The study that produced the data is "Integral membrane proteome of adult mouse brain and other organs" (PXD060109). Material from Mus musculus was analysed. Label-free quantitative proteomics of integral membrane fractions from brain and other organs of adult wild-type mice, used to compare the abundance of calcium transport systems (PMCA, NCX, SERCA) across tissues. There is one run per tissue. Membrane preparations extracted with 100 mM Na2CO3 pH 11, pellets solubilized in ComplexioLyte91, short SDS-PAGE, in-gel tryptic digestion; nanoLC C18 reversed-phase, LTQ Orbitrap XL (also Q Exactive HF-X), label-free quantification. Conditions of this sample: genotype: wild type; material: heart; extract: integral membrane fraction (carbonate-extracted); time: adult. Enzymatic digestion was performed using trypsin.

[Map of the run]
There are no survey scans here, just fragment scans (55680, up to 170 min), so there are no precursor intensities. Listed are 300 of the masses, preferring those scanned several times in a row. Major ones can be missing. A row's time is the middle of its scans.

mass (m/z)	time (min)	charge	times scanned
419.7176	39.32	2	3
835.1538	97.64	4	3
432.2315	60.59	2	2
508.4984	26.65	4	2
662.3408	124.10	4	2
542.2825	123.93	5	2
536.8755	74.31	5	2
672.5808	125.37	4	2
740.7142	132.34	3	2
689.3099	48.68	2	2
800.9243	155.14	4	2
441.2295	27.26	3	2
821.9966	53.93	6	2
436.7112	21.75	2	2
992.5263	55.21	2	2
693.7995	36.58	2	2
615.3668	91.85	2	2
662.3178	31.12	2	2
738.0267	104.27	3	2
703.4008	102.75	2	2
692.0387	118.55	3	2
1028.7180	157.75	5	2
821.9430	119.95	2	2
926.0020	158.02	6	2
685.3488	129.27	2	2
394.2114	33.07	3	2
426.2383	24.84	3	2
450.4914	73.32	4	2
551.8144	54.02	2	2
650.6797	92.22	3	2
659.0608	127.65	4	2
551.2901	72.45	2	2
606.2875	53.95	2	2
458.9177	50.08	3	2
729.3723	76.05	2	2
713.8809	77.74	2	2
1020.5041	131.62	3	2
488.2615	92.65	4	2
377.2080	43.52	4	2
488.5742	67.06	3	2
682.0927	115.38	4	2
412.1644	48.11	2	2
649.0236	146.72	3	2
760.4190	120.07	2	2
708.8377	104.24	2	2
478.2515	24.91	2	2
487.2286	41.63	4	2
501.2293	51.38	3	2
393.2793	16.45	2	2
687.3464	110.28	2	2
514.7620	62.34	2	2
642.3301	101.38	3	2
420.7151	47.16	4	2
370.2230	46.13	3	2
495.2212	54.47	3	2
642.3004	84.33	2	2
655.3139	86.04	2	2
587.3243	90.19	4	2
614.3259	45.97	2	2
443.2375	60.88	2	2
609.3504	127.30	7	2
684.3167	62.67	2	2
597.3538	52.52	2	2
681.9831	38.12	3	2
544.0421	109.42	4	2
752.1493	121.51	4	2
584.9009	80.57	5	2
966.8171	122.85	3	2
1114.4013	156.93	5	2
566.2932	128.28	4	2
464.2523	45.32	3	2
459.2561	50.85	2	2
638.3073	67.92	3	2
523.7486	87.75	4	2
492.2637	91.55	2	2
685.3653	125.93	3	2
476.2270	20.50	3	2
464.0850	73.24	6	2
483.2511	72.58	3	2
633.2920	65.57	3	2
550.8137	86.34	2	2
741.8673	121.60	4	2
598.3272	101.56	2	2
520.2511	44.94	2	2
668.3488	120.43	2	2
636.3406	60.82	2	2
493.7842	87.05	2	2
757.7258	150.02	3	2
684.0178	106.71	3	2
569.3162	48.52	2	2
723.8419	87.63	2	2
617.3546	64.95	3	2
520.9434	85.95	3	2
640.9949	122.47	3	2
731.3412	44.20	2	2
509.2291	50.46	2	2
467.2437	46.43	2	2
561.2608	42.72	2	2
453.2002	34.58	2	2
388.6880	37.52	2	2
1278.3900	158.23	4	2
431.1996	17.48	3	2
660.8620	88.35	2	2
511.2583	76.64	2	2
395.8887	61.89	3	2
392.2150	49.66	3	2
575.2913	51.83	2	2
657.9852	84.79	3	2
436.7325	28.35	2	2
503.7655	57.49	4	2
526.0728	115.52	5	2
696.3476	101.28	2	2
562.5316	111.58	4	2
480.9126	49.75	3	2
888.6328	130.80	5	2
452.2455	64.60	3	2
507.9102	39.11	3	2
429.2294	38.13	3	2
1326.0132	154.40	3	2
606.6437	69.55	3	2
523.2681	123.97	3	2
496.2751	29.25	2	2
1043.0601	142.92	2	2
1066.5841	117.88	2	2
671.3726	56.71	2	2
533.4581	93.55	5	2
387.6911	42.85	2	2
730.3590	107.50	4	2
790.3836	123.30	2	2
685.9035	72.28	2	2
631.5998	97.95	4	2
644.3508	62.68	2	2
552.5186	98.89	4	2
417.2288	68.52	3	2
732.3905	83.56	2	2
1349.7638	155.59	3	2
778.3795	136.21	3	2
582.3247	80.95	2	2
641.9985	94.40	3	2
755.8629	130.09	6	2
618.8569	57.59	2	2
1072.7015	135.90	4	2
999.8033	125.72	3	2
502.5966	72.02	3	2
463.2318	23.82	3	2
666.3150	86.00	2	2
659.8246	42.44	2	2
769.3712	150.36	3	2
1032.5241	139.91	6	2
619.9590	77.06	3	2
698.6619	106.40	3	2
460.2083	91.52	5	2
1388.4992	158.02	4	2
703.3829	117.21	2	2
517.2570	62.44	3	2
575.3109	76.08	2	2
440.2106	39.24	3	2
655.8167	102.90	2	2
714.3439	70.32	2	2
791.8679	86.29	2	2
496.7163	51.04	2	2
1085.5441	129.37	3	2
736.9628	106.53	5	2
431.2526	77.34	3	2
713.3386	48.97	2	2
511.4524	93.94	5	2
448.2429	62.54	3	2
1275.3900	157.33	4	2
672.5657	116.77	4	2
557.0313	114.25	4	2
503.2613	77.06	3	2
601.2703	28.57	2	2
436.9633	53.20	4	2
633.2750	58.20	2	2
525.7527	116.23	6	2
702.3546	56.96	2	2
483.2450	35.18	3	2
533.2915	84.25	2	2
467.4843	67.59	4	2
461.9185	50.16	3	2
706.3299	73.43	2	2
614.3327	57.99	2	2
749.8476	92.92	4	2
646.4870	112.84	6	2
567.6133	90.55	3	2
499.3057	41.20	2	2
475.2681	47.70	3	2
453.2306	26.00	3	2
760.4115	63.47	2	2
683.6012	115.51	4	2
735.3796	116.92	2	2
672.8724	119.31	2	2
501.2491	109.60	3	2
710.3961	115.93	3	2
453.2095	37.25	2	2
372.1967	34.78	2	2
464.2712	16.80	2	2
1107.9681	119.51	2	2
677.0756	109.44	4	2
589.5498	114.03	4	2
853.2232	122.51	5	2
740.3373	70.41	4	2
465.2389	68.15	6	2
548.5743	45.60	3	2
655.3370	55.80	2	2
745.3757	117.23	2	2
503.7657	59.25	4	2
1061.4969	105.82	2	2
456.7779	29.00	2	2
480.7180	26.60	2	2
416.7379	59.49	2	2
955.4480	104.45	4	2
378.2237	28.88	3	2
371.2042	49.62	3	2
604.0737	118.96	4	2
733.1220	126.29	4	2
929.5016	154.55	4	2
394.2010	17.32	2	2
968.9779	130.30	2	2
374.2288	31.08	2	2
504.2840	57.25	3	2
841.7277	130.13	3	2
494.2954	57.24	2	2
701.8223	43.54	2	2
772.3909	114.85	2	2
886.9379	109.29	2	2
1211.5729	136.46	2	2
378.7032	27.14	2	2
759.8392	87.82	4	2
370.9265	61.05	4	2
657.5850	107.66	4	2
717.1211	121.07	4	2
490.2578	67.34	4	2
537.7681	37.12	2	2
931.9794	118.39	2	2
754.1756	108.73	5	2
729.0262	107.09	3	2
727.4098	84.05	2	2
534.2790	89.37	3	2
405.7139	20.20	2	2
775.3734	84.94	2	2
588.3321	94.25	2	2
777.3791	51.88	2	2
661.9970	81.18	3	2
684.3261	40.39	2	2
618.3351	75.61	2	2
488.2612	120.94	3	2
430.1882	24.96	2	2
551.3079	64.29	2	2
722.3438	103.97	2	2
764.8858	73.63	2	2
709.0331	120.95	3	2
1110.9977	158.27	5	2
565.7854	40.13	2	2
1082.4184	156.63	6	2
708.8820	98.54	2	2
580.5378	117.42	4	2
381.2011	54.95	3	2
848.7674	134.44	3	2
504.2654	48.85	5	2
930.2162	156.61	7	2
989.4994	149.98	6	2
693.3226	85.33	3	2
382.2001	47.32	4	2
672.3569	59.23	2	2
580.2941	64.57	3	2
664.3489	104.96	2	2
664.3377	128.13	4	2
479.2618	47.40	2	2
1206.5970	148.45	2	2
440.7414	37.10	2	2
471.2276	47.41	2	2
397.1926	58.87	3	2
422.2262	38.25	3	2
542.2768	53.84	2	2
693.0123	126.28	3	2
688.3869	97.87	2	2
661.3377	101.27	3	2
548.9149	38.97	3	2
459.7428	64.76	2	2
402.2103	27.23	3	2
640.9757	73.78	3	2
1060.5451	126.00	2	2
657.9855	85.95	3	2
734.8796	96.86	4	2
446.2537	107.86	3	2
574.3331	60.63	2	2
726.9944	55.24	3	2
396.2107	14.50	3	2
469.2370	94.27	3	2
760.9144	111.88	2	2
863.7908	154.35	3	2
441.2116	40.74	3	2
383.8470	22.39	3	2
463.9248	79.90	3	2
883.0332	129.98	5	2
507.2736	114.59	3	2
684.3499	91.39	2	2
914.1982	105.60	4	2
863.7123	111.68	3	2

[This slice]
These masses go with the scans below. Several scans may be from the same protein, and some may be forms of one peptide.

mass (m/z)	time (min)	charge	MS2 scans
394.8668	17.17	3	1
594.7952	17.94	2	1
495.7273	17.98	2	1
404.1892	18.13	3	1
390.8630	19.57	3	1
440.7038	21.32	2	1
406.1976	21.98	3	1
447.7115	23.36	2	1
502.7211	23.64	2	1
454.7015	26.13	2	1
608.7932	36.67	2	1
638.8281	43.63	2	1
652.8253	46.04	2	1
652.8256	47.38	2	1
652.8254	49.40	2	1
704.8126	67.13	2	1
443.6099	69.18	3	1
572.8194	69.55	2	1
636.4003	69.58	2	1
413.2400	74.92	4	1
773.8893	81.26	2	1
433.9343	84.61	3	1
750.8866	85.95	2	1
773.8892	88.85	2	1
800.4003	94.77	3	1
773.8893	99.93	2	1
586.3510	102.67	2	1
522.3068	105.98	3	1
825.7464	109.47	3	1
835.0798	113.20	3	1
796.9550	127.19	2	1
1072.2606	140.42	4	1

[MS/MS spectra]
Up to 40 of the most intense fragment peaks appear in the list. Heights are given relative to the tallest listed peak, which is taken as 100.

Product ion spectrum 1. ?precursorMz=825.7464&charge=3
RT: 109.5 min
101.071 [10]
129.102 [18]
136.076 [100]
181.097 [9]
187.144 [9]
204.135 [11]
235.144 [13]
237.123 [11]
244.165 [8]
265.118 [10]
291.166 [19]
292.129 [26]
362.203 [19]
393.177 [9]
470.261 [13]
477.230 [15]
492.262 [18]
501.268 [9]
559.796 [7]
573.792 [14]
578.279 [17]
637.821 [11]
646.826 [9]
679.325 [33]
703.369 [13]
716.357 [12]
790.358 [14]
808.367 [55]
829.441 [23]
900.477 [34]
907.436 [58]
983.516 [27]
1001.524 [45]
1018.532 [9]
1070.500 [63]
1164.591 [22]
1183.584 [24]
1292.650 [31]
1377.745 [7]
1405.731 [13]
Interpretation: TLDRETIATYQLYVETTDASGK, confident
From: Cadherin-13 (Cdh13, Q9WTR5)
Peak identities: 204.135 [y2]; 291.166 [y3]; 362.203 [y4]; 477.230 [y5]; 578.279 [y6]; 679.325 [y7]; 808.367 [y8]; 907.436 [y9]; 1070.500 [y10]; 1183.584 [y11]; 716.357 [b6]; 829.441 [b7]; 900.477 [b8]; 1001.524 [b9]; 501.268 [b9^2]; 1164.591 [b10]; 1292.650 [b11]; 646.826 [b11^2]; 1405.731 [b12]; 703.369 [b12^2]; 129.102 [y1-H2O]; 790.358 [y8-H2O]; 983.516 [b9-H2O]; 492.262 [b9-H2O^2]; 573.792 [b10-H2O^2]; 637.821 [b11-H2O^2]; 187.144 [a2]; 1377.745 [a12]; 237.123 [internal-TY-CO]; 265.118 [internal-TY]; 292.129 [internal-YQ]; 393.177 [internal-TYQ]; 101.071 [imm Q]; 136.076 [imm Y]

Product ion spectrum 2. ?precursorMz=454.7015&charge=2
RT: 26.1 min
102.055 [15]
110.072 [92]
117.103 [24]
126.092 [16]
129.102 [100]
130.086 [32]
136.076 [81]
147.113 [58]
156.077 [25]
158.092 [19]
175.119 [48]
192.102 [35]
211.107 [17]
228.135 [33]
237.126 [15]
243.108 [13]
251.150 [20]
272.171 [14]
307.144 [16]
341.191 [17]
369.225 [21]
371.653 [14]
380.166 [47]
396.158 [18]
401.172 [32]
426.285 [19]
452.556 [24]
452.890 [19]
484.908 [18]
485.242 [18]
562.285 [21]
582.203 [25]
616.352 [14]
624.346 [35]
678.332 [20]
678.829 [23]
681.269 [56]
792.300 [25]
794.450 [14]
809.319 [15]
Interpretation: VQVC(cam)S(fo)C(cam)K, probable
From: Cadherin-13 (Cdh13, Q9WTR5)
Peak identities: 147.113 [y1]; 307.144 [y2]; 582.203 [y4]; 681.269 [y5]; 228.135 [b2]; 129.102 [y1-H2O]; 130.086 [y1-NH3]; 792.300 [y6-NH3]; 396.158 [y6-H2O^2]; 211.107 [b2-NH3]

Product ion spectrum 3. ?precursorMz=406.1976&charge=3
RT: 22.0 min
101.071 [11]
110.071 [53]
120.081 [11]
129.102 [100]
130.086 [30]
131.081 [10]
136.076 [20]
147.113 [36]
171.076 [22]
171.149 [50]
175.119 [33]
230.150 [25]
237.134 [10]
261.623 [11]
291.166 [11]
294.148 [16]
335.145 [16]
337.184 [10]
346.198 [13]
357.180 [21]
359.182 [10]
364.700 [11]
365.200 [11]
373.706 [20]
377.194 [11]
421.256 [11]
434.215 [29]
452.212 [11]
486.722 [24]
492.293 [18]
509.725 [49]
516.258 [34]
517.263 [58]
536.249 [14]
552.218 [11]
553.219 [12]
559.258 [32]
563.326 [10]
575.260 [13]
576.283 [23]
Interpretation: VVDS(fo)DRPEGSK, probable
From: Cadherin-13 (Cdh13, Q9WTR5)
Peak identities: 147.113 [y1]; 291.166 [y3]; 517.263 [y5]; 337.184 [y6^2]; 452.212 [y8^2]; 509.725 [y9^2]; 559.258 [y10^2]; 129.102 [y1-H2O]; 130.086 [y1-NH3]; 171.149 [a2]

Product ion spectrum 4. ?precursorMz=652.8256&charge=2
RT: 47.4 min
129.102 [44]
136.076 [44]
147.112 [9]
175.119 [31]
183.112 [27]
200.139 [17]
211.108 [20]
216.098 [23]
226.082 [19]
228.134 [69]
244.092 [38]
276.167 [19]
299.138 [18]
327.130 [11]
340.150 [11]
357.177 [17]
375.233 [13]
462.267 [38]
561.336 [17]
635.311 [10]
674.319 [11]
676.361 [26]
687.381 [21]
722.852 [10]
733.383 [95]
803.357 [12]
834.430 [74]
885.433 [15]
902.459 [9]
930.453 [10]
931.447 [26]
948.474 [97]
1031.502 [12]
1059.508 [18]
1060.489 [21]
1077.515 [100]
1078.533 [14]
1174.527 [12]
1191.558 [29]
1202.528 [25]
Interpretation: INENTGS(fo)VSVTR, probable
From: Cadherin-13 (Cdh13, Q9WTR5)
Peak identities: 175.119 [y1]; 276.167 [y2]; 375.233 [y3]; 462.267 [y4]; 561.336 [y5]; 676.361 [y6]; 733.383 [y7]; 834.430 [y8]; 948.474 [y9]; 1077.515 [y10]; 1191.558 [y11]; 228.134 [b2]; 357.177 [b3]; 931.447 [y9-NH3]; 1059.508 [y10-H2O]; 1060.489 [y10-NH3]; 1174.527 [y11-NH3]; 211.108 [b2-NH3]; 340.150 [b3-NH3]; 200.139 [a2]; 216.098 [internal-NT]; 226.082 [internal-NE-H2O]; 244.092 [internal-NE]

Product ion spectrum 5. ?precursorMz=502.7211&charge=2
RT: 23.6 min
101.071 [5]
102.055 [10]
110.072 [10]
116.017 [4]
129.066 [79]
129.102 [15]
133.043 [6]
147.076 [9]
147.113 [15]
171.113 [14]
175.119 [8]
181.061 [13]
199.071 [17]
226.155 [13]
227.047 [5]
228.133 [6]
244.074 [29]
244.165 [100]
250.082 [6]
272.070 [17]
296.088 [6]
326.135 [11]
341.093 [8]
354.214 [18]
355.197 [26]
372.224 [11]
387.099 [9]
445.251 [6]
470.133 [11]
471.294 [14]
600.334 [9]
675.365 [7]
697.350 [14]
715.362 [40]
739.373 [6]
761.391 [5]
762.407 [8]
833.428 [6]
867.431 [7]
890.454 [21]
Interpretation: EC(cam)S(fo)EVQPK, probable
From: NADH dehydrogenase [ubiquinone] 1 alpha subcomplex subunit 2 (Ndufa2, Q9CQ75)
Peak identities: 147.113 [y1]; 244.165 [y2]; 372.224 [y3]; 471.294 [y4]; 600.334 [y5]; 715.362 [y6]; 129.102 [y1-H2O]; 226.155 [y2-H2O]; 354.214 [y3-H2O]; 355.197 [y3-NH3]; 697.350 [y6-H2O]; 272.070 [b2-H2O]; 387.099 [b3-H2O]; 102.055 [a1]; 228.133 [internal-VQ]; 101.071 [imm Q]; 133.043 [imm C(cam)]

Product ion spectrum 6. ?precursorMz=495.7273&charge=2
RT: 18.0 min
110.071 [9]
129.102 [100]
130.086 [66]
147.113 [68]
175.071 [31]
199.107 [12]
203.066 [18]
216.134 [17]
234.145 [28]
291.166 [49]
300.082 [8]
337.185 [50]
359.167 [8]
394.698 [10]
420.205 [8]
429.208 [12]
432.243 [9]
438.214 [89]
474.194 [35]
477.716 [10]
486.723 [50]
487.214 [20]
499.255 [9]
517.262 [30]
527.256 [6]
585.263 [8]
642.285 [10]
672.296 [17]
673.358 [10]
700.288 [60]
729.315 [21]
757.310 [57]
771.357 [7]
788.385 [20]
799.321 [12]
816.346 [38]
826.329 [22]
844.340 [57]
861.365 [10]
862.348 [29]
Relative to scan 3, the neutral mass is about 226.13 Da lighter. Recurring here: scan 3's y1, y3, y5 and y6^2.
Interpretation: DSDRPEGSK, confident
From: Cadherin-13 (Cdh13, Q9WTR5)
Peak identities: 147.113 [y1]; 234.145 [y2]; 291.166 [y3]; 420.205 [y4]; 517.262 [y5]; 673.358 [y6]; 337.185 [y6^2]; 788.385 [y7]; 394.698 [y7^2]; 438.214 [y8^2]; 203.066 [b2]; 474.194 [b4]; 700.288 [b6]; 757.310 [b7]; 844.340 [b8]; 129.102 [y1-H2O]; 130.086 [y1-NH3]; 216.134 [y2-H2O]; 499.255 [y5-H2O]; 771.357 [y7-NH3]; 429.208 [y8-H2O^2]; 300.082 [b3-H2O]; 826.329 [b8-H2O]; 175.071 [a2]; 672.296 [a6]; 729.315 [a7]; 816.346 [a8]; 486.723 [p-H2O^2]; 487.214 [p-NH3^2]; 359.167 [internal-SDR]

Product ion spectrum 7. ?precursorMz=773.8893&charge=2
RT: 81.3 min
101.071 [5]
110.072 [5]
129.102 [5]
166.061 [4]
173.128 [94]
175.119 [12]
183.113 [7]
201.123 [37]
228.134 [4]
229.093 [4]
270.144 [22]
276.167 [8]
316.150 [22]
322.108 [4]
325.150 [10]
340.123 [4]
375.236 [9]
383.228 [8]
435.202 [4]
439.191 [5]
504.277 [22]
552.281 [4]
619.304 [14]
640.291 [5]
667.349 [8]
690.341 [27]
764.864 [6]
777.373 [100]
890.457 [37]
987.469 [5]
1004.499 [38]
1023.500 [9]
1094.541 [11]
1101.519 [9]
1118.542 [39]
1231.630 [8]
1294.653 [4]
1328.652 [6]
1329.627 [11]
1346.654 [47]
Interpretation: TVS(fo)LNNLSADEVTR, probable
From: NADH dehydrogenase [ubiquinone] 1 alpha subcomplex subunit 2 (Ndufa2, Q9CQ75)
Peak identities: 175.119 [y1]; 276.167 [y2]; 375.236 [y3]; 504.277 [y4]; 619.304 [y5]; 690.341 [y6]; 777.373 [y7]; 890.457 [y8]; 1004.499 [y9]; 1118.542 [y10]; 1231.630 [y11]; 1346.654 [y12]; 201.123 [b2]; 316.150 [b3]; 987.469 [y9-NH3]; 1101.519 [y10-NH3]; 1328.652 [y12-H2O]; 1329.627 [y12-NH3]; 183.113 [b2-H2O]; 640.291 [b6-NH3]; 173.128 [a2]; 228.134 [internal-LN]; 229.093 [internal-NN]

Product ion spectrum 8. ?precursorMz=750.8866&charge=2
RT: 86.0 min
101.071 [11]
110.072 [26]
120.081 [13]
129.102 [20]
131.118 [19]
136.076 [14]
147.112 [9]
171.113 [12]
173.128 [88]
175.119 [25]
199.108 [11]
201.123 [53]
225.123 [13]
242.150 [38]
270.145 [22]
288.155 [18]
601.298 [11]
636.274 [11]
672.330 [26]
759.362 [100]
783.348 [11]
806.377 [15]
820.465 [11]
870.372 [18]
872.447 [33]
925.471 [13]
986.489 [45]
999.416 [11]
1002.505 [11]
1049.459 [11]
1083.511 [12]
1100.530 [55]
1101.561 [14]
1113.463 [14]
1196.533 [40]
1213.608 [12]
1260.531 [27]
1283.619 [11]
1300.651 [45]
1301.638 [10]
Interpretation: TVSLNNLSAD(-h2o)EVTR, possible; TVSLNNLSADEVT(-h2o)R, unlikely; TVSLNNLSADE(-h2o)VTR, unlikely
Localization is not certain.
From: NADH dehydrogenase [ubiquinone] 1 alpha subcomplex subunit 2 (Ndufa2, Q9CQ75)
Peak identities for the first candidate: 175.119 [y1]; 601.298 [y5]; 672.330 [y6]; 759.362 [y7]; 872.447 [y8]; 986.489 [y9]; 1100.530 [y10]; 1213.608 [y11]; 1300.651 [y12]; 201.123 [b2]; 288.155 [b3]; 1083.511 [y10-NH3]; 1283.619 [y12-NH3]; 270.145 [b3-H2O]; 173.128 [a2]

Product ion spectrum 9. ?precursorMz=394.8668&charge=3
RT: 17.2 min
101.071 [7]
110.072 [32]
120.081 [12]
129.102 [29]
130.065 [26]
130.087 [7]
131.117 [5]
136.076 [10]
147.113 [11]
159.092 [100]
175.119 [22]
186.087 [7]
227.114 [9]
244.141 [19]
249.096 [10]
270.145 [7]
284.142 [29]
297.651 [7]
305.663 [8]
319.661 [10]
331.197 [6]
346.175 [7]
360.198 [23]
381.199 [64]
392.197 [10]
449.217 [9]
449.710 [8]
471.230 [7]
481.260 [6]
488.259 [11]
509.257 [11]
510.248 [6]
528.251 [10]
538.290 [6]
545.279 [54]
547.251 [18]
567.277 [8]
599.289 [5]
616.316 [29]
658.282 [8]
Interpretation: SRHWAGQGQR, confident
From: Protein SCO2 homolog, mitochondrial (Sco2, Q8VCL2)
Peak identities: 175.119 [y1]; 360.198 [y3]; 488.259 [y4]; 545.279 [y5]; 616.316 [y6]; 244.141 [b2]; 381.199 [b3]; 567.277 [b4]; 284.142 [b4^2]; 319.661 [b5^2]; 471.230 [y4-NH3]; 528.251 [y5-NH3]; 599.289 [y6-NH3]; 227.114 [b2-NH3]; 186.087 [internal-GQ]; 101.071 [imm Q]; 110.072 [imm H]; 159.092 [imm W]

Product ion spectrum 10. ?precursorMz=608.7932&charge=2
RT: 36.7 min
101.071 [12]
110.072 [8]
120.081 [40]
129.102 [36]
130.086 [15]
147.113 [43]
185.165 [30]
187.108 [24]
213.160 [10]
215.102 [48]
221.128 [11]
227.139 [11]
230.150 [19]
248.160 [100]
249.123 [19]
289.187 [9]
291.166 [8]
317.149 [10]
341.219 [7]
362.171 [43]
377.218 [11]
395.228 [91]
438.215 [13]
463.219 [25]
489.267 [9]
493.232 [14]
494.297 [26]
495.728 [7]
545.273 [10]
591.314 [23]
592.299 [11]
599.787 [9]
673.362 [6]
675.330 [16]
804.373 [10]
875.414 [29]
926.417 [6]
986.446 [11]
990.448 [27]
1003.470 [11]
Against scan 6, the neutral mass is about 226.13 Da heavier. Shared peaks include that scan's y1, y3, y6 and y8^2. Shifted by that mass: that scan's b6 to 926.417 (b8 here).
Interpretation: (fo)-VVDSDRPEGSK, probable
From: Cadherin-13 (Cdh13, Q9WTR5)
Peak identities: 147.113 [y1]; 291.166 [y3]; 673.362 [y6]; 875.414 [y8]; 438.215 [y8^2]; 990.448 [y9]; 495.728 [y9^2]; 227.139 [b2]; 926.417 [b8]; 129.102 [y1-H2O]; 130.086 [y1-NH3]; 599.787 [p-H2O^2]

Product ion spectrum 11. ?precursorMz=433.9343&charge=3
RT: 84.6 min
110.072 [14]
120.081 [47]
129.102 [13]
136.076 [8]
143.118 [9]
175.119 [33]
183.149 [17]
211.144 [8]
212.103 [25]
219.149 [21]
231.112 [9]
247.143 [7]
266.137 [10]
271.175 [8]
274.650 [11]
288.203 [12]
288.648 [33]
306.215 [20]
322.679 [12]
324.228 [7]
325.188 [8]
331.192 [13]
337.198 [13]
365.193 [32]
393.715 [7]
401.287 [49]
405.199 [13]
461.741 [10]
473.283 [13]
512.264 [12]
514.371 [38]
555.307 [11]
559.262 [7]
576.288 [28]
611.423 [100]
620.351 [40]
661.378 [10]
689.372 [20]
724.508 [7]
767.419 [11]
Interpretation: (fo)-KAHPNLPILIR, possible; K(fo)AHPNLPILIR, unlikely
Localization is not certain.
From: NADH dehydrogenase [ubiquinone] 1 alpha subcomplex subunit 2 (Ndufa2, Q9CQ75), if the peptide is right
Peak identities for the first candidate: 175.119 [y1]; 288.203 [y2]; 401.287 [y3]; 514.371 [y4]; 611.423 [y5]; 306.215 [y5^2]; 724.508 [y6]; 365.193 [b3]; 576.288 [b5]; 288.648 [b5^2]; 689.372 [b6]; 393.715 [b7^2]; 271.175 [y2-NH3]; 559.262 [b5-NH3]; 129.102 [a1]; 337.198 [a3]; 661.378 [a6]; 183.149 [internal-LP-CO]; 211.144 [internal-LP]; 212.103 [internal-PN]; 324.228 [internal-LPI]; 325.188 [internal-PNL]; 110.072 [imm H]

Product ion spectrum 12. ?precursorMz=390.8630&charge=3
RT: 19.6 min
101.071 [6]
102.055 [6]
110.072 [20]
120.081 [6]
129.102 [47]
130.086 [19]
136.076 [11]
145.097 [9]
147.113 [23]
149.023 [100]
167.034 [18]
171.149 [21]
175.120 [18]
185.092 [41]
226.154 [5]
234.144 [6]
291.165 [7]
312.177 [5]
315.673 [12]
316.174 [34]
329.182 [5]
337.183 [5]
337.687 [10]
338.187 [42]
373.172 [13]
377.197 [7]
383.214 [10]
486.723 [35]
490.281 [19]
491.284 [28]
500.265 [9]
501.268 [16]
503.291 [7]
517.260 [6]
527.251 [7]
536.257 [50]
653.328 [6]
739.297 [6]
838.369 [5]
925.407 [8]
Interpretation: VVD(-h2o)SDRPEGSK, possible; VVDSD(-h2o)RPEGSK, unlikely; VVDS(-h2o)DRPEGSK, unlikely
Localization is not certain.
From: Cadherin-13 (Cdh13, Q9WTR5)
Peak identities for the first candidate: 147.113 [y1]; 234.144 [y2]; 291.165 [y3]; 517.260 [y5]; 337.183 [y6^2]; 486.723 [y9^2]; 536.257 [y10^2]; 129.102 [y1-H2O]; 130.086 [y1-NH3]; 527.251 [y10-H2O^2]; 171.149 [a2]; 102.055 [imm E]

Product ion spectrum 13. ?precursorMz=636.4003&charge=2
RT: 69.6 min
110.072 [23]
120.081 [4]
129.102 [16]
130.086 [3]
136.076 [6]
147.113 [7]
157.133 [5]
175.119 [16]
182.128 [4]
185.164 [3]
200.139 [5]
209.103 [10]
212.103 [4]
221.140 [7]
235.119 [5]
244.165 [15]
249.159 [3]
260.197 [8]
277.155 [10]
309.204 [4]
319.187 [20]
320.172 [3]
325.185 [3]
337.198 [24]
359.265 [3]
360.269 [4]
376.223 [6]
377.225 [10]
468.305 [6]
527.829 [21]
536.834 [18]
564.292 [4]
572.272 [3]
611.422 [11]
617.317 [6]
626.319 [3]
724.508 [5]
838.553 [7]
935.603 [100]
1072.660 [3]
Interpretation: KAHPNLPILIR, confident
From: NADH dehydrogenase [ubiquinone] 1 alpha subcomplex subunit 2 (Ndufa2, Q9CQ75)
Peak identities: 175.119 [y1]; 611.422 [y5]; 724.508 [y6]; 838.553 [y7]; 935.603 [y8]; 468.305 [y8^2]; 1072.660 [y9]; 536.834 [y9^2]; 200.139 [b2]; 337.198 [b3]; 182.128 [b2-H2O]; 319.187 [b3-H2O]; 320.172 [b3-NH3]; 309.204 [a3]; 209.103 [internal-AH]; 212.103 [internal-PN]; 235.119 [internal-HP]; 325.185 [internal-PNL]; 110.072 [imm H]

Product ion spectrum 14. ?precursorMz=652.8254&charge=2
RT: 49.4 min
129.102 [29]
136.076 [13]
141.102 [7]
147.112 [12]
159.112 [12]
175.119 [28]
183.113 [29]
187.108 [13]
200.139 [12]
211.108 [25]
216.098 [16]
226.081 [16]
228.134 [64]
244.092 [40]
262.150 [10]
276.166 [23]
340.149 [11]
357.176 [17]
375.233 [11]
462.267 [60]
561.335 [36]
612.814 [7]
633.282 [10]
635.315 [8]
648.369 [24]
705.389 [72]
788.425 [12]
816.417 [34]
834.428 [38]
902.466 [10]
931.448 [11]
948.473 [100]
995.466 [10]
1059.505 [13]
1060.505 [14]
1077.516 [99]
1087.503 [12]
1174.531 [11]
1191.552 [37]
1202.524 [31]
The same precursor as scan 4, but 2 min later. A modification may sit on another residue here, which would move the fragments between the two sites. The peaks in common include scan 4's y2, y3, y4, y5, y8, y9, y10 and y11.
Interpretation: INENT(fo)GSVSVTR, probable
From: Cadherin-13 (Cdh13, Q9WTR5)
Peak identities: 175.119 [y1]; 276.166 [y2]; 375.233 [y3]; 462.267 [y4]; 561.335 [y5]; 648.369 [y6]; 705.389 [y7]; 834.428 [y8]; 948.473 [y9]; 1077.516 [y10]; 1191.552 [y11]; 228.134 [b2]; 357.176 [b3]; 816.417 [y8-H2O]; 931.448 [y9-NH3]; 1059.505 [y10-H2O]; 1174.531 [y11-NH3]; 211.108 [b2-NH3]; 340.149 [b3-NH3]; 200.139 [a2]; 159.112 [internal-SV-CO]; 187.108 [internal-SV]; 216.098 [internal-NE-CO]; 226.081 [internal-NE-H2O]; 244.092 [internal-NE]; 1060.505 [y10-H2O 13C]

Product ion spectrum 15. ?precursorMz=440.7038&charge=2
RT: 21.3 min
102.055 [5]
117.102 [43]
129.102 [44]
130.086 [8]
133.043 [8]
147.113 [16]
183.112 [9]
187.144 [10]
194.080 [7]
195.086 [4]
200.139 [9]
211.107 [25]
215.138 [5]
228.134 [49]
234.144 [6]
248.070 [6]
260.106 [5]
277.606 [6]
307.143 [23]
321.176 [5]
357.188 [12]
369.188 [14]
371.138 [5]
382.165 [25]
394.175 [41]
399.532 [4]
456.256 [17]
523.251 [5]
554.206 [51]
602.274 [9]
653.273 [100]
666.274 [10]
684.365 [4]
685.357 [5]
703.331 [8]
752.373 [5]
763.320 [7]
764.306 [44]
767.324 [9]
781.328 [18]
Against scan 2, the neutral mass is about 28.00 Da lighter. Shared peaks include scan 2's b2, y1 and y2. Shifted by that mass: scan 2's y4 to 554.206, y5 to 653.273.
Interpretation: VQVC(cam)SC(cam)K, confident
From: Cadherin-13 (Cdh13, Q9WTR5)
Peak identities: 147.113 [y1]; 307.143 [y2]; 394.175 [y3]; 554.206 [y4]; 277.606 [y4^2]; 653.273 [y5]; 781.328 [y6]; 228.134 [b2]; 129.102 [y1-H2O]; 130.086 [y1-NH3]; 763.320 [y6-H2O]; 764.306 [y6-NH3]; 382.165 [y6-H2O^2]; 211.107 [b2-NH3]; 200.139 [a2]; 248.070 [internal-C(cam)S]; 260.106 [internal-VC(cam)]; 133.043 [imm C(cam)]
Apparently also in the isolation window: RAEVLDSTKSSK (3+), giving 234.144 [y2]; 321.176 [y3]; 357.188 [b3]; 456.256 [b4]; 684.365 [b6]; 752.373 [y7]

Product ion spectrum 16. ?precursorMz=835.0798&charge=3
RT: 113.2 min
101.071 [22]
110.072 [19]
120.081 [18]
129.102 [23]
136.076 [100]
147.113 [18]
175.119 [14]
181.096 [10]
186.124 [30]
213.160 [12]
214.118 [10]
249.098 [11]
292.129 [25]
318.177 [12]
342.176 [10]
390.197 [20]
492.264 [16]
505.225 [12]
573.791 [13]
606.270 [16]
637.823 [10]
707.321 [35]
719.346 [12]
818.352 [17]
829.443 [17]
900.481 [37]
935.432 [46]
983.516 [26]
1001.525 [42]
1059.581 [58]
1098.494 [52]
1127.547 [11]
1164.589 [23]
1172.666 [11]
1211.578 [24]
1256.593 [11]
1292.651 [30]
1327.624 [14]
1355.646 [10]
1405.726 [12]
Compared with scan 1, the neutral mass is about 28.00 Da heavier. Shared peaks include scan 1's b7, b8, b9, b10, b11 and b12. Moved by the same mass: scan 1's y4 to 390.197, y5 to 505.225, y6 to 606.270, y7 to 707.321, y9 to 935.432.
Interpretation: TLDRETIATYQLYVETTDAS(fo)GK, probable
From: Cadherin-13 (Cdh13, Q9WTR5)
Peak identities: 147.113 [y1]; 390.197 [y4]; 505.225 [y5]; 606.270 [y6]; 707.321 [y7]; 935.432 [y9]; 1098.494 [y10]; 1211.578 [y11]; 829.443 [b7]; 900.481 [b8]; 1001.525 [b9]; 1164.589 [b10]; 1292.651 [b11]; 1405.726 [b12]; 129.102 [y1-H2O]; 186.124 [y2-H2O]; 818.352 [y8-H2O]; 983.516 [b9-H2O]; 492.264 [b9-H2O^2]; 573.791 [b10-H2O^2]; 637.823 [b11-H2O^2]; 292.129 [internal-YQ]; 101.071 [imm Q]; 136.076 [imm Y]

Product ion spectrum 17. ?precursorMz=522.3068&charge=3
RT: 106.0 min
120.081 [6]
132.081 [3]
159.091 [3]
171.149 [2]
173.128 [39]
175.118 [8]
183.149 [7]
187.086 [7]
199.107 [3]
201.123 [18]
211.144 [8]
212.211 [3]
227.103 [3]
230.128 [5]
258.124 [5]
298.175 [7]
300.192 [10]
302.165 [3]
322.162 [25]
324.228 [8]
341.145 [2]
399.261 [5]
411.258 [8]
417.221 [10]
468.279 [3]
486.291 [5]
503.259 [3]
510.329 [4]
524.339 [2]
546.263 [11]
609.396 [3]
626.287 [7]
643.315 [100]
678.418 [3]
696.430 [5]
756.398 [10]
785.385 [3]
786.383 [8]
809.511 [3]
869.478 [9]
Interpretation: SIVVSPILIPENQR, confident
From: Cadherin-13 (Cdh13, Q9WTR5)
Peak identities: 175.118 [y1]; 417.221 [y3]; 546.263 [y4]; 643.315 [y5]; 322.162 [y5^2]; 756.398 [y6]; 869.478 [y7]; 201.123 [b2]; 300.192 [b3]; 399.261 [b4]; 486.291 [b5]; 696.430 [b7]; 809.511 [b8]; 626.287 [y5-NH3]; 468.279 [b5-H2O]; 678.418 [b7-H2O]; 173.128 [a2]; 183.149 [internal-PI-CO]; 199.107 [internal-PE-CO]; 211.144 [internal-PI]; 227.103 [internal-PE]; 298.175 [internal-SPI]; 324.228 [internal-PIL]; 341.145 [internal-PEN]; 411.258 [internal-SPIL]

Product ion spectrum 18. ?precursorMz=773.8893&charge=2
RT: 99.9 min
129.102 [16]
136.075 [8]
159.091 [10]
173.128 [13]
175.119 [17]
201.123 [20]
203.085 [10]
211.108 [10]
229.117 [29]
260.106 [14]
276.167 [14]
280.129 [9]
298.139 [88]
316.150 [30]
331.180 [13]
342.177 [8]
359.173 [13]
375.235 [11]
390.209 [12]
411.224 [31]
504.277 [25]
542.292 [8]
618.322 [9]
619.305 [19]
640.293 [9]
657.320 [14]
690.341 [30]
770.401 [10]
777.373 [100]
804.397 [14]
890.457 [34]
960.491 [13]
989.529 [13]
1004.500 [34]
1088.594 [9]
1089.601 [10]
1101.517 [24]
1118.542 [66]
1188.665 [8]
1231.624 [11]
Same precursor as scan 7, but 19 min later. A modification may sit on another residue here, which would move the fragments between the two sites. Recurring here: that scan's y4, y5, y6, y7, y8, y9, y10 and y11.
Interpretation: (fo)-TVSLNNLSADEVTR, likely; T(fo)VSLNNLSADEVTR, unlikely
Localization is not certain.
From: NADH dehydrogenase [ubiquinone] 1 alpha subcomplex subunit 2 (Ndufa2, Q9CQ75)
Peak identities for the first candidate: 175.119 [y1]; 276.167 [y2]; 375.235 [y3]; 504.277 [y4]; 619.305 [y5]; 690.341 [y6]; 777.373 [y7]; 890.457 [y8]; 1004.500 [y9]; 1118.542 [y10]; 1231.624 [y11]; 229.117 [b2]; 316.150 [b3]; 657.320 [b6]; 770.401 [b7]; 1101.517 [y10-NH3]; 211.108 [b2-H2O]; 298.139 [b3-H2O]; 411.224 [b4-H2O]; 640.293 [b6-NH3]; 201.123 [a2]; 342.177 [internal-LNN]

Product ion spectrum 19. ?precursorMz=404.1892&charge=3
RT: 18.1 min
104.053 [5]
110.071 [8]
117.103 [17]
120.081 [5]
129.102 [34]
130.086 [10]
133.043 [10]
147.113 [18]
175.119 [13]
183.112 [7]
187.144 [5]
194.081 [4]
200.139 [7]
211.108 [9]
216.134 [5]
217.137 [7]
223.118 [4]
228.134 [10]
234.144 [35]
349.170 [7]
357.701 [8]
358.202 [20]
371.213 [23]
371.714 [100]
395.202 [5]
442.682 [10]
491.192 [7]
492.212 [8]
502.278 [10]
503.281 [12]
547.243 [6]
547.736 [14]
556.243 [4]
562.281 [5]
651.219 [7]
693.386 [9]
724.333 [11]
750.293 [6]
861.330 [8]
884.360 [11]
Relative to scan 15, this peptide measures about 330.15 Da heavier. Recurring here: scan 15's b2 and y1. Moved by the same mass, divided by the ion's charge: scan 15's y3 to 724.333 (y6 here), y4 to 884.360 (y7 here), y4^2 to 442.682 (y7^2 here).
Interpretation: VQVC(cam)SC(cam)KN(deam)SK, confident
From: Cadherin-13 (Cdh13, Q9WTR5)
Peak identities: 147.113 [y1]; 234.144 [y2]; 349.170 [y3]; 724.333 [y6]; 884.360 [y7]; 442.682 [y7^2]; 492.212 [y8^2]; 556.243 [y9^2]; 228.134 [b2]; 129.102 [y1-H2O]; 130.086 [y1-NH3]; 216.134 [y2-H2O]; 547.243 [y9-H2O^2]; 547.736 [y9-NH3^2]; 211.108 [b2-NH3]; 200.139 [a2]; 491.192 [internal-SC(cam)KN(deam)]; 133.043 [imm C(cam)]

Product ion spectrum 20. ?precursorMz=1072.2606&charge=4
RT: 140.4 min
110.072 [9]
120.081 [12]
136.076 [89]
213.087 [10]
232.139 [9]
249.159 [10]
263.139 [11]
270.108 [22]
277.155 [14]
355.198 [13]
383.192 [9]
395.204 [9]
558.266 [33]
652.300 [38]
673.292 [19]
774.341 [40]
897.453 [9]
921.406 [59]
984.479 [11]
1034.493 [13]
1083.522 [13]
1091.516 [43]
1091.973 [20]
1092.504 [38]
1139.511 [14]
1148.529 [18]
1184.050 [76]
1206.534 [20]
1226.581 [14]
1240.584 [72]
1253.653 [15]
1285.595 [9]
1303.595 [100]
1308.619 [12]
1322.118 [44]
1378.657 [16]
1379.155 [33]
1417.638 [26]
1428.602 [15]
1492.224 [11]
Interpretation: VYYSAGPKDEDQDYIVDHSIAIYLLNPDGLFTDYYGR, confident
From: Protein SCO2 homolog, mitochondrial (Sco2, Q8VCL2)
Peak identities: 232.139 [y2]; 395.204 [y3]; 558.266 [y4]; 673.292 [y5]; 774.341 [y6]; 921.406 [y7]; 1034.493 [y8]; 1091.516 [y9]; 1206.534 [y10]; 1303.595 [y11]; 652.300 [y11^2]; 1417.638 [y12]; 263.139 [b2]; 1091.973 [b19^2]; 1148.529 [b20^2]; 1184.050 [b21^2]; 1240.584 [b22^2]; 1322.118 [b23^2]; 1378.657 [b24^2]; 1492.224 [b26^2]; 1285.595 [y11-H2O]; 1092.504 [b10-H2O]; 1139.511 [b20-H2O^2]; 213.087 [internal-PD]; 249.159 [internal-YI-CO]; 270.108 [internal-PDG]; 277.155 [internal-YI]; 383.192 [internal-PDGL]; 110.072 [imm H]; 120.081 [imm F]; 136.076 [imm Y]; 1379.155 [b24^2 13C]

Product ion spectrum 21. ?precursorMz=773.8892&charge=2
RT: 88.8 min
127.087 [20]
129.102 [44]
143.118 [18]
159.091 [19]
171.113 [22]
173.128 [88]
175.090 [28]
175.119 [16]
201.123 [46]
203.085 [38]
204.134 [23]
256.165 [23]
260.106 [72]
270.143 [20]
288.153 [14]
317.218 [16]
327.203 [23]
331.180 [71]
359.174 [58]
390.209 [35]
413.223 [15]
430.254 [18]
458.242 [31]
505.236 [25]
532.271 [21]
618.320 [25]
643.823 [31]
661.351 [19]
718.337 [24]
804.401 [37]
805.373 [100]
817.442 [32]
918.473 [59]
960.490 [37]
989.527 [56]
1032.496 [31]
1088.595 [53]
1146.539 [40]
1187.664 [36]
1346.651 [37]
The same precursor as scan 7, but 8 min later. A modification may sit on another residue here, which would move the fragments between the two sites. Shared peaks include that scan's b2, y1 and y12.
Interpretation: TVSLNNLSADEVT(fo)R, probable
From: NADH dehydrogenase [ubiquinone] 1 alpha subcomplex subunit 2 (Ndufa2, Q9CQ75)
Peak identities: 175.119 [y1]; 532.271 [y4]; 718.337 [y6]; 805.373 [y7]; 1032.496 [y9]; 1146.539 [y10]; 1346.651 [y12]; 201.123 [b2]; 288.153 [b3]; 270.143 [b3-H2O]; 173.128 [a2]

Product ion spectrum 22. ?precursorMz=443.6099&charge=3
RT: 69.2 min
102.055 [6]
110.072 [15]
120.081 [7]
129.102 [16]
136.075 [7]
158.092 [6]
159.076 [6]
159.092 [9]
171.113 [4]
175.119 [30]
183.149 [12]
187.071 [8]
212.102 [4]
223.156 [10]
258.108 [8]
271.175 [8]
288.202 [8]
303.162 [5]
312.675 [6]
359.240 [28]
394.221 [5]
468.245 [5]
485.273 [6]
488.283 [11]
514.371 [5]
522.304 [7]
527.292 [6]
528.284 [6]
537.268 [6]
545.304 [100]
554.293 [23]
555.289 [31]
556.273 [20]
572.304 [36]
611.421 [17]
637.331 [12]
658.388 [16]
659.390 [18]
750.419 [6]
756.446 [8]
Against scan 13, this peptide measures about 57.02 Da heavier. Shared peaks include that scan's y1 and y5. Moved by the same mass: that scan's b3 to 394.221.
Interpretation: KAH(cam)PNLPILIR, likely
From: NADH dehydrogenase [ubiquinone] 1 alpha subcomplex subunit 2 (Ndufa2, Q9CQ75), if the peptide is right
Peak identities: 175.119 [y1]; 288.202 [y2]; 514.371 [y4]; 611.421 [y5]; 394.221 [b3]; 303.162 [b5^2]; 158.092 [y1-NH3]; 271.175 [y2-NH3]; 110.072 [imm H]

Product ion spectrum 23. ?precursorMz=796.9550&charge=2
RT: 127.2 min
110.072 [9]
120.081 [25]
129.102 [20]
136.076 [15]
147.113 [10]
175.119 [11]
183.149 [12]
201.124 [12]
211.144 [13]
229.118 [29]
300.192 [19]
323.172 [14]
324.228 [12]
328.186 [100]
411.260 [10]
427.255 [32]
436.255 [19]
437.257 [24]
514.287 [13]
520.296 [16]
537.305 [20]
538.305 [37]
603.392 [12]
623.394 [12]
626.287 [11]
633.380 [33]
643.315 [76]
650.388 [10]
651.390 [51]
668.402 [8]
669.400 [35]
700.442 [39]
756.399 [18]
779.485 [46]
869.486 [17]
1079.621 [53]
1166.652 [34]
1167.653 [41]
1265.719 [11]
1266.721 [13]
Against scan 17, the neutral mass is about 28.00 Da heavier. The peaks in common include scan 17's y1, y5, y6 and y7. Moved by the same mass: scan 17's b2 to 229.118, b3 to 328.186, b4 to 427.255, b5 to 514.287.
Interpretation: (fo)-SIVVSPILIPENQR, likely; S(fo)IVVSPILIPENQR, unlikely
Localization is not certain.
From: Cadherin-13 (Cdh13, Q9WTR5)
Peak identities for the first candidate: 175.119 [y1]; 643.315 [y5]; 756.399 [y6]; 869.486 [y7]; 1079.621 [y9]; 1166.652 [y10]; 1265.719 [y11]; 229.118 [b2]; 328.186 [b3]; 427.255 [b4]; 514.287 [b5]; 626.287 [y5-NH3]; 201.124 [a2]; 300.192 [a3]; 183.149 [internal-PI-CO]; 211.144 [internal-PI]; 324.228 [internal-PIL]; 411.260 [internal-SPIL]; 1167.653 [y10 13C]; 1266.721 [y11 13C]

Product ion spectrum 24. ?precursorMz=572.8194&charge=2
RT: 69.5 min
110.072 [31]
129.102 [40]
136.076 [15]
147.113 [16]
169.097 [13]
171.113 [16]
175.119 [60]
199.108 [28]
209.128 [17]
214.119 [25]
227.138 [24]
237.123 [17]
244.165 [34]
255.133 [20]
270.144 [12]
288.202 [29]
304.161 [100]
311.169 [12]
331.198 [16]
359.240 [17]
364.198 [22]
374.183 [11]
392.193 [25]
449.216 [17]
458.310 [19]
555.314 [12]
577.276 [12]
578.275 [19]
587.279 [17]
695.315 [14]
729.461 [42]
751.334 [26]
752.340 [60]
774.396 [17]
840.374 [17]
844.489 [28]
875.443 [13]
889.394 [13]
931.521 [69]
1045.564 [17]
Interpretation: VNSDGTLVALR, confident
From: Cadherin-13 (Cdh13, Q9WTR5)
Peak identities: 175.119 [y1]; 288.202 [y2]; 359.240 [y3]; 458.310 [y4]; 729.461 [y7]; 844.489 [y8]; 931.521 [y9]; 1045.564 [y10]; 214.119 [b2]

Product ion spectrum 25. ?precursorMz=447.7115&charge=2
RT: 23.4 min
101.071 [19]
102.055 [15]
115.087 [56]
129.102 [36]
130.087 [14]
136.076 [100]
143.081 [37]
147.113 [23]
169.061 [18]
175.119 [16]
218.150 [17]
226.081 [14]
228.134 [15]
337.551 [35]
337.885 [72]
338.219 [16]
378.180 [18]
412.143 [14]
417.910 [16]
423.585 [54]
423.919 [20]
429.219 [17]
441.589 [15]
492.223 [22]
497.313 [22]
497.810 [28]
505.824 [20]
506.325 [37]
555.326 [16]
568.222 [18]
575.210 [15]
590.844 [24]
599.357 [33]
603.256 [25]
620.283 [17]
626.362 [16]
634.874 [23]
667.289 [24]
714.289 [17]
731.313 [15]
Interpretation: VQVC(cam)SC(pam)K, possible
From: Cadherin-13 (Cdh13, Q9WTR5), if the peptide is right
Peak identities: 147.113 [y1]; 568.222 [y4]; 667.289 [y5]; 228.134 [b2]; 129.102 [y1-H2O]; 130.087 [y1-NH3]; 101.071 [imm Q]

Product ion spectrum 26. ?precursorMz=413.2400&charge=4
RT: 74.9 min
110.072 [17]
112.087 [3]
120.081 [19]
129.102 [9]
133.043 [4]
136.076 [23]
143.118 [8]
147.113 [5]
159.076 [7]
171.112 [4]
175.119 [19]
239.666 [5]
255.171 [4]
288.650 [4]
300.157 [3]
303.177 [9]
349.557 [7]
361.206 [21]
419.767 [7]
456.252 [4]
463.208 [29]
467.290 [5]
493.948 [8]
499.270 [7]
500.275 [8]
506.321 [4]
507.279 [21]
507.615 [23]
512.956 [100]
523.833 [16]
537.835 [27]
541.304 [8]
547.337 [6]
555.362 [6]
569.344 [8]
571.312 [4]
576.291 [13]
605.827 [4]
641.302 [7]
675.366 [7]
Interpretation: LGLREIRVHLC(cam)QR, confident
From: NADH dehydrogenase [ubiquinone] 1 alpha subcomplex subunit 2 (Ndufa2, Q9CQ75)
Peak identities: 175.119 [y1]; 303.177 [y2]; 463.208 [y3]; 576.291 [y4]; 288.650 [y4^2]; 541.304 [y8^2]; 361.206 [y8^3]; 605.827 [y9^2]; 456.252 [y10^3]; 493.948 [y11^3]; 512.956 [y12^3]; 171.112 [b2]; 569.344 [b5]; 419.767 [b7^2]; 537.835 [b9^2]; 675.366 [y10-NH3^2]; 143.118 [a2]; 506.321 [internal-IRVH]; 110.072 [imm H]; 112.087 [imm R-NH3]; 133.043 [imm C(cam)]

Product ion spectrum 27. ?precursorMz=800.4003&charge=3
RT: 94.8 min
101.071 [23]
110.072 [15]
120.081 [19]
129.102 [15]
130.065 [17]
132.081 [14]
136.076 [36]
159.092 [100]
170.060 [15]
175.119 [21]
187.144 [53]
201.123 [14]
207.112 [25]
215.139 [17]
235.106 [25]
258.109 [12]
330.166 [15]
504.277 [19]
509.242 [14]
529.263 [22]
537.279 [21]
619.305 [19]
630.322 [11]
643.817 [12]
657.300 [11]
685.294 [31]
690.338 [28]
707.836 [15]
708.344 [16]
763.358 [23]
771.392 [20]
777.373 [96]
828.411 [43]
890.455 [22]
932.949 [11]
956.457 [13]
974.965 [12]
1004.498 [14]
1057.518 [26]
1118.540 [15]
Interpretation: YAFGQEK(cam)TVSLNNLSADEVTR, unlikely
From: NADH dehydrogenase [ubiquinone] 1 alpha subcomplex subunit 2 (Ndufa2, Q9CQ75), if the peptide is right
Peak identities: 175.119 [y1]; 504.277 [y4]; 619.305 [y5]; 690.338 [y6]; 777.373 [y7]; 890.455 [y8]; 1004.498 [y9]; 1118.540 [y10]; 235.106 [b2]; 207.112 [a2]; 330.166 [internal-EVT]; 101.071 [imm Q]; 120.081 [imm F]; 136.076 [imm Y]

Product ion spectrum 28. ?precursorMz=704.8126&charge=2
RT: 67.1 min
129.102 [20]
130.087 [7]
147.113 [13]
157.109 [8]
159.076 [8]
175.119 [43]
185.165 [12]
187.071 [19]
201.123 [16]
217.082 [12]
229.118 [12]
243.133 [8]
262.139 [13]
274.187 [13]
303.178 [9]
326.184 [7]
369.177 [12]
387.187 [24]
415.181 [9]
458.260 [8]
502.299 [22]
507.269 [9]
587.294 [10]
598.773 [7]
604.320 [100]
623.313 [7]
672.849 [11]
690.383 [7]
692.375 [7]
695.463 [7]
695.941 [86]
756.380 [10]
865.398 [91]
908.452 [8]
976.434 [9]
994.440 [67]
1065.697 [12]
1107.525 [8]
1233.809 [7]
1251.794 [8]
Interpretation: ADDLEC(cam)TPGFQR, confident
From: Cadherin-13 (Cdh13, Q9WTR5)
Peak identities: 175.119 [y1]; 303.178 [y2]; 507.269 [y4]; 604.320 [y5]; 865.398 [y7]; 994.440 [y8]; 1107.525 [y9]; 187.071 [b2]; 415.181 [b4]; 157.109 [y1-H2O]; 587.294 [y5-NH3]; 976.434 [y8-H2O]; 159.076 [a2]; 387.187 [a4]; 201.123 [internal-DL-CO]; 229.118 [internal-DL]; 243.133 [internal-LE]

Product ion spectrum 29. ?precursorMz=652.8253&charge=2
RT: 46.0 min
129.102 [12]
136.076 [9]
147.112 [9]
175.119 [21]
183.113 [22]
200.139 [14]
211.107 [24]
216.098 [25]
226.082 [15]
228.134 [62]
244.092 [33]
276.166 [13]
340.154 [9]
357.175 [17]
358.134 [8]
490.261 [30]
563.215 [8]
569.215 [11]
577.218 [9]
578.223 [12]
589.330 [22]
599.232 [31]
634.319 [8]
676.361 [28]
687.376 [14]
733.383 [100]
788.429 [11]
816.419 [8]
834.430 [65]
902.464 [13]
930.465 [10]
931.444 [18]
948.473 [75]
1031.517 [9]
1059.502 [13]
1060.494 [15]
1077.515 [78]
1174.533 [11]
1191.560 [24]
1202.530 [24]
Same precursor as scan 14, but 3 min earlier. A modification may sit on another residue here, which would move the fragments between the two sites. Shared peaks include that scan's b2, b3, y1, y2, y8, y9, y10 and y11.
Interpretation: INENTGSVS(fo)VTR, probable
From: Cadherin-13 (Cdh13, Q9WTR5)
Peak identities: 175.119 [y1]; 276.166 [y2]; 490.261 [y4]; 589.330 [y5]; 676.361 [y6]; 733.383 [y7]; 834.430 [y8]; 948.473 [y9]; 1077.515 [y10]; 1191.560 [y11]; 228.134 [b2]; 357.175 [b3]; 816.419 [y8-H2O]; 930.465 [y9-H2O]; 931.444 [y9-NH3]; 1059.502 [y10-H2O]; 1060.494 [y10-NH3]; 1174.533 [y11-NH3]; 211.107 [b2-NH3]; 200.139 [a2]; 216.098 [internal-NT]; 226.082 [internal-NE-H2O]; 244.092 [internal-NE]; 358.134 [internal-NEN]

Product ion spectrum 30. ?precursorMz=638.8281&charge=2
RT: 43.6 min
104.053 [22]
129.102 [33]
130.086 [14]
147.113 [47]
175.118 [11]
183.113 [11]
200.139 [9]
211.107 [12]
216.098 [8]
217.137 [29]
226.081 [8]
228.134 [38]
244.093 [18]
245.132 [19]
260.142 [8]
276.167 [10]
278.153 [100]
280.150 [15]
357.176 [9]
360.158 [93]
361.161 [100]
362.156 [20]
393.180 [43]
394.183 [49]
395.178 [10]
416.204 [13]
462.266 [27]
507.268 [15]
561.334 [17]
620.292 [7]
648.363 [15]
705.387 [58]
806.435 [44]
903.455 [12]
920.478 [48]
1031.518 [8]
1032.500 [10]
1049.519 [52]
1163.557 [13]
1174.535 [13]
Against scan 29, the neutral mass is about 27.99 Da lighter. Shared peaks include scan 29's b2, b3, y1 and y2. Shifted by that mass: scan 29's y4 to 462.266, y5 to 561.334, y6 to 648.363, y7 to 705.387, y8 to 806.435.
Interpretation: INENTGSVSVTR, confident
From: Cadherin-13 (Cdh13, Q9WTR5)
Peak identities: 175.118 [y1]; 276.167 [y2]; 462.266 [y4]; 561.334 [y5]; 648.363 [y6]; 705.387 [y7]; 806.435 [y8]; 920.478 [y9]; 1049.519 [y10]; 1163.557 [y11]; 228.134 [b2]; 357.176 [b3]; 903.455 [y9-NH3]; 1031.518 [y10-H2O]; 1032.500 [y10-NH3]; 211.107 [b2-NH3]; 200.139 [a2]

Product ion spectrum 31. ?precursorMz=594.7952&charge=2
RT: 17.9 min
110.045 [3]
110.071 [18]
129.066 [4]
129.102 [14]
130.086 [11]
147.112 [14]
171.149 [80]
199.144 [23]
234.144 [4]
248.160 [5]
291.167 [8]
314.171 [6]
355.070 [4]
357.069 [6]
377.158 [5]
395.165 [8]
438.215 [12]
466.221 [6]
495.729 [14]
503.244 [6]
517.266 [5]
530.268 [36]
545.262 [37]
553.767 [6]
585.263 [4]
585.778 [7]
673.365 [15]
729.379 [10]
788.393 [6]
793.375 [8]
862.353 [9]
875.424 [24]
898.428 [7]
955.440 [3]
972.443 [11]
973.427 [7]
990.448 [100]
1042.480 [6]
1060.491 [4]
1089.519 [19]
Relative to scan 3, the neutral mass is about 28.00 Da lighter. The peaks in common include scan 3's y1, y3 and y5. Moved by the same mass, divided by the ion's charge: scan 3's y8^2 to 438.215, y9^2 to 495.729, y10^2 to 545.262.
Interpretation: VVDSDRPEGSK, confident
From: Cadherin-13 (Cdh13, Q9WTR5)
Peak identities: 147.112 [y1]; 234.144 [y2]; 291.167 [y3]; 517.266 [y5]; 673.365 [y6]; 788.393 [y7]; 875.424 [y8]; 438.215 [y8^2]; 990.448 [y9]; 495.729 [y9^2]; 1089.519 [y10]; 545.262 [y10^2]; 199.144 [b2]; 314.171 [b3]; 898.428 [b8]; 955.440 [b9]; 1042.480 [b10]; 129.102 [y1-H2O]; 130.086 [y1-NH3]; 972.443 [y9-H2O]; 973.427 [y9-NH3]; 171.149 [a2]

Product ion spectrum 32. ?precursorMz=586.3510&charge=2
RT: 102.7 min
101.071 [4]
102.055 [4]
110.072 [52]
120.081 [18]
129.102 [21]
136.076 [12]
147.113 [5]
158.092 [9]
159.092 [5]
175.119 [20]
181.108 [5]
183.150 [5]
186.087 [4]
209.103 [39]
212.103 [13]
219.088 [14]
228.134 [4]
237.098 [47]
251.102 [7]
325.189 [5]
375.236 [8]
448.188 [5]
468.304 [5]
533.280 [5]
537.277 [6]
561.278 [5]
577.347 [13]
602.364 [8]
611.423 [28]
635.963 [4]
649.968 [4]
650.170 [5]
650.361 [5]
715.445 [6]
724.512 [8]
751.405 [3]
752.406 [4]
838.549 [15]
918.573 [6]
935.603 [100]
Against scan 13, the neutral mass is about 100.10 Da lighter. The peaks in common include that scan's y1, y5, y6, y7, y8 and y8^2. Moved by the same mass: that scan's b3 to 237.098 (b2 here).
Interpretation: (fo)-AHPNLPILIR, likely
From: NADH dehydrogenase [ubiquinone] 1 alpha subcomplex subunit 2 (Ndufa2, Q9CQ75), if the peptide is right
Peak identities: 175.119 [y1]; 611.423 [y5]; 724.512 [y6]; 838.549 [y7]; 935.603 [y8]; 468.304 [y8^2]; 237.098 [b2]; 561.278 [b5]; 158.092 [y1-NH3]; 918.573 [y8-NH3]; 219.088 [b2-H2O]; 209.103 [a2]; 533.280 [a5]; 577.347 [p-H2O^2]; 212.103 [internal-PN]; 228.134 [internal-NL]; 325.189 [internal-PNL]; 110.072 [imm H]

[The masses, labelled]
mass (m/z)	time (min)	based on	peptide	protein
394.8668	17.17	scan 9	SRHWAGQGQR	Sco2
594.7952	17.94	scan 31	VVDSDRPEGSK	Cdh13
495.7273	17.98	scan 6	DSDRPEGSK	Cdh13
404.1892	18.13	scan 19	VQVC(cam)SC(cam)KN(deam)SK	Cdh13
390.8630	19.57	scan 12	VVD(-h2o)SDRPEGSK (site uncertain)	Cdh13
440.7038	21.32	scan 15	VQVC(cam)SC(cam)K	Cdh13
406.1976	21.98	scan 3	VVDS(fo)DRPEGSK	Cdh13
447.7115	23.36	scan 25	VQVC(cam)SC(pam)K (only a guess)	Cdh13, if the peptide is right
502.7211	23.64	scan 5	EC(cam)S(fo)EVQPK	Ndufa2
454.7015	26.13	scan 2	VQVC(cam)S(fo)C(cam)K	Cdh13
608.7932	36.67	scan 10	(fo)-VVDSDRPEGSK	Cdh13
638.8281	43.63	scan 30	INENTGSVSVTR	Cdh13
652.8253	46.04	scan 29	INENTGSVS(fo)VTR	Cdh13
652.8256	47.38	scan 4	INENTGS(fo)VSVTR	Cdh13
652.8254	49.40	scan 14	INENT(fo)GSVSVTR	Cdh13
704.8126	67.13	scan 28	ADDLEC(cam)TPGFQR	Cdh13
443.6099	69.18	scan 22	KAH(cam)PNLPILIR (uncertain)	Ndufa2, if the peptide is right
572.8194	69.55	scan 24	VNSDGTLVALR	Cdh13
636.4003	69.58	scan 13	KAHPNLPILIR	Ndufa2
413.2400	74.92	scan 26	LGLREIRVHLC(cam)QR	Ndufa2
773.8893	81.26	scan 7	TVS(fo)LNNLSADEVTR	Ndufa2
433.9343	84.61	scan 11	(fo)-KAHPNLPILIR (only a guess)	Ndufa2, if the peptide is right
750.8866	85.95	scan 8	TVSLNNLSAD(-h2o)EVTR (site uncertain)	Ndufa2
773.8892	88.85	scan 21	TVSLNNLSADEVT(fo)R	Ndufa2
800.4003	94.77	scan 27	YAFGQEK(cam)TVSLNNLSADEVTR (only a guess)	Ndufa2, if the peptide is right
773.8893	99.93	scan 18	(fo)-TVSLNNLSADEVTR (site uncertain)	Ndufa2
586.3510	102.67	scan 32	(fo)-AHPNLPILIR (uncertain)	Ndufa2, if the peptide is right
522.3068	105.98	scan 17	SIVVSPILIPENQR	Cdh13
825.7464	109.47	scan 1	TLDRETIATYQLYVETTDASGK	Cdh13
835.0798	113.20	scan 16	TLDRETIATYQLYVETTDAS(fo)GK	Cdh13
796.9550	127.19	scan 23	(fo)-SIVVSPILIPENQR (site uncertain)	Cdh13
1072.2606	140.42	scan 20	VYYSAGPKDEDQDYIVDHSIAIYLLNPDGLFTDYYGR	Sco2

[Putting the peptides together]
- Scans 1, 2, 3, 4, 6, 10, 12, 14, 15, 16, 17, 19, 23, 24, 28, 29, 30 and 31: 9 peptides of Cadherin-13 (Cdh13, Q9WTR5). These scans cover residues 22-33, 75-85, 139-152, 162-172, 190-223 and 677-686 of its 714 residues. Scan 25 may belong here too.
- Scans 5, 7, 8, 13, 18, 21 and 26: 4 peptides of NADH dehydrogenase [ubiquinone] 1 alpha subcomplex subunit 2 (Ndufa2, Q9CQ75). These scans cover residues 14-26, 46-64 and 76-89 of its 99 residues. Scans 11, 22, 27 and 32 may belong here too.
- Scans 9 and 20: 2 peptides of Protein SCO2 homolog, mitochondrial (Sco2, Q8VCL2). These scans cover residues 32-41 and 196-232 of its 255 residues.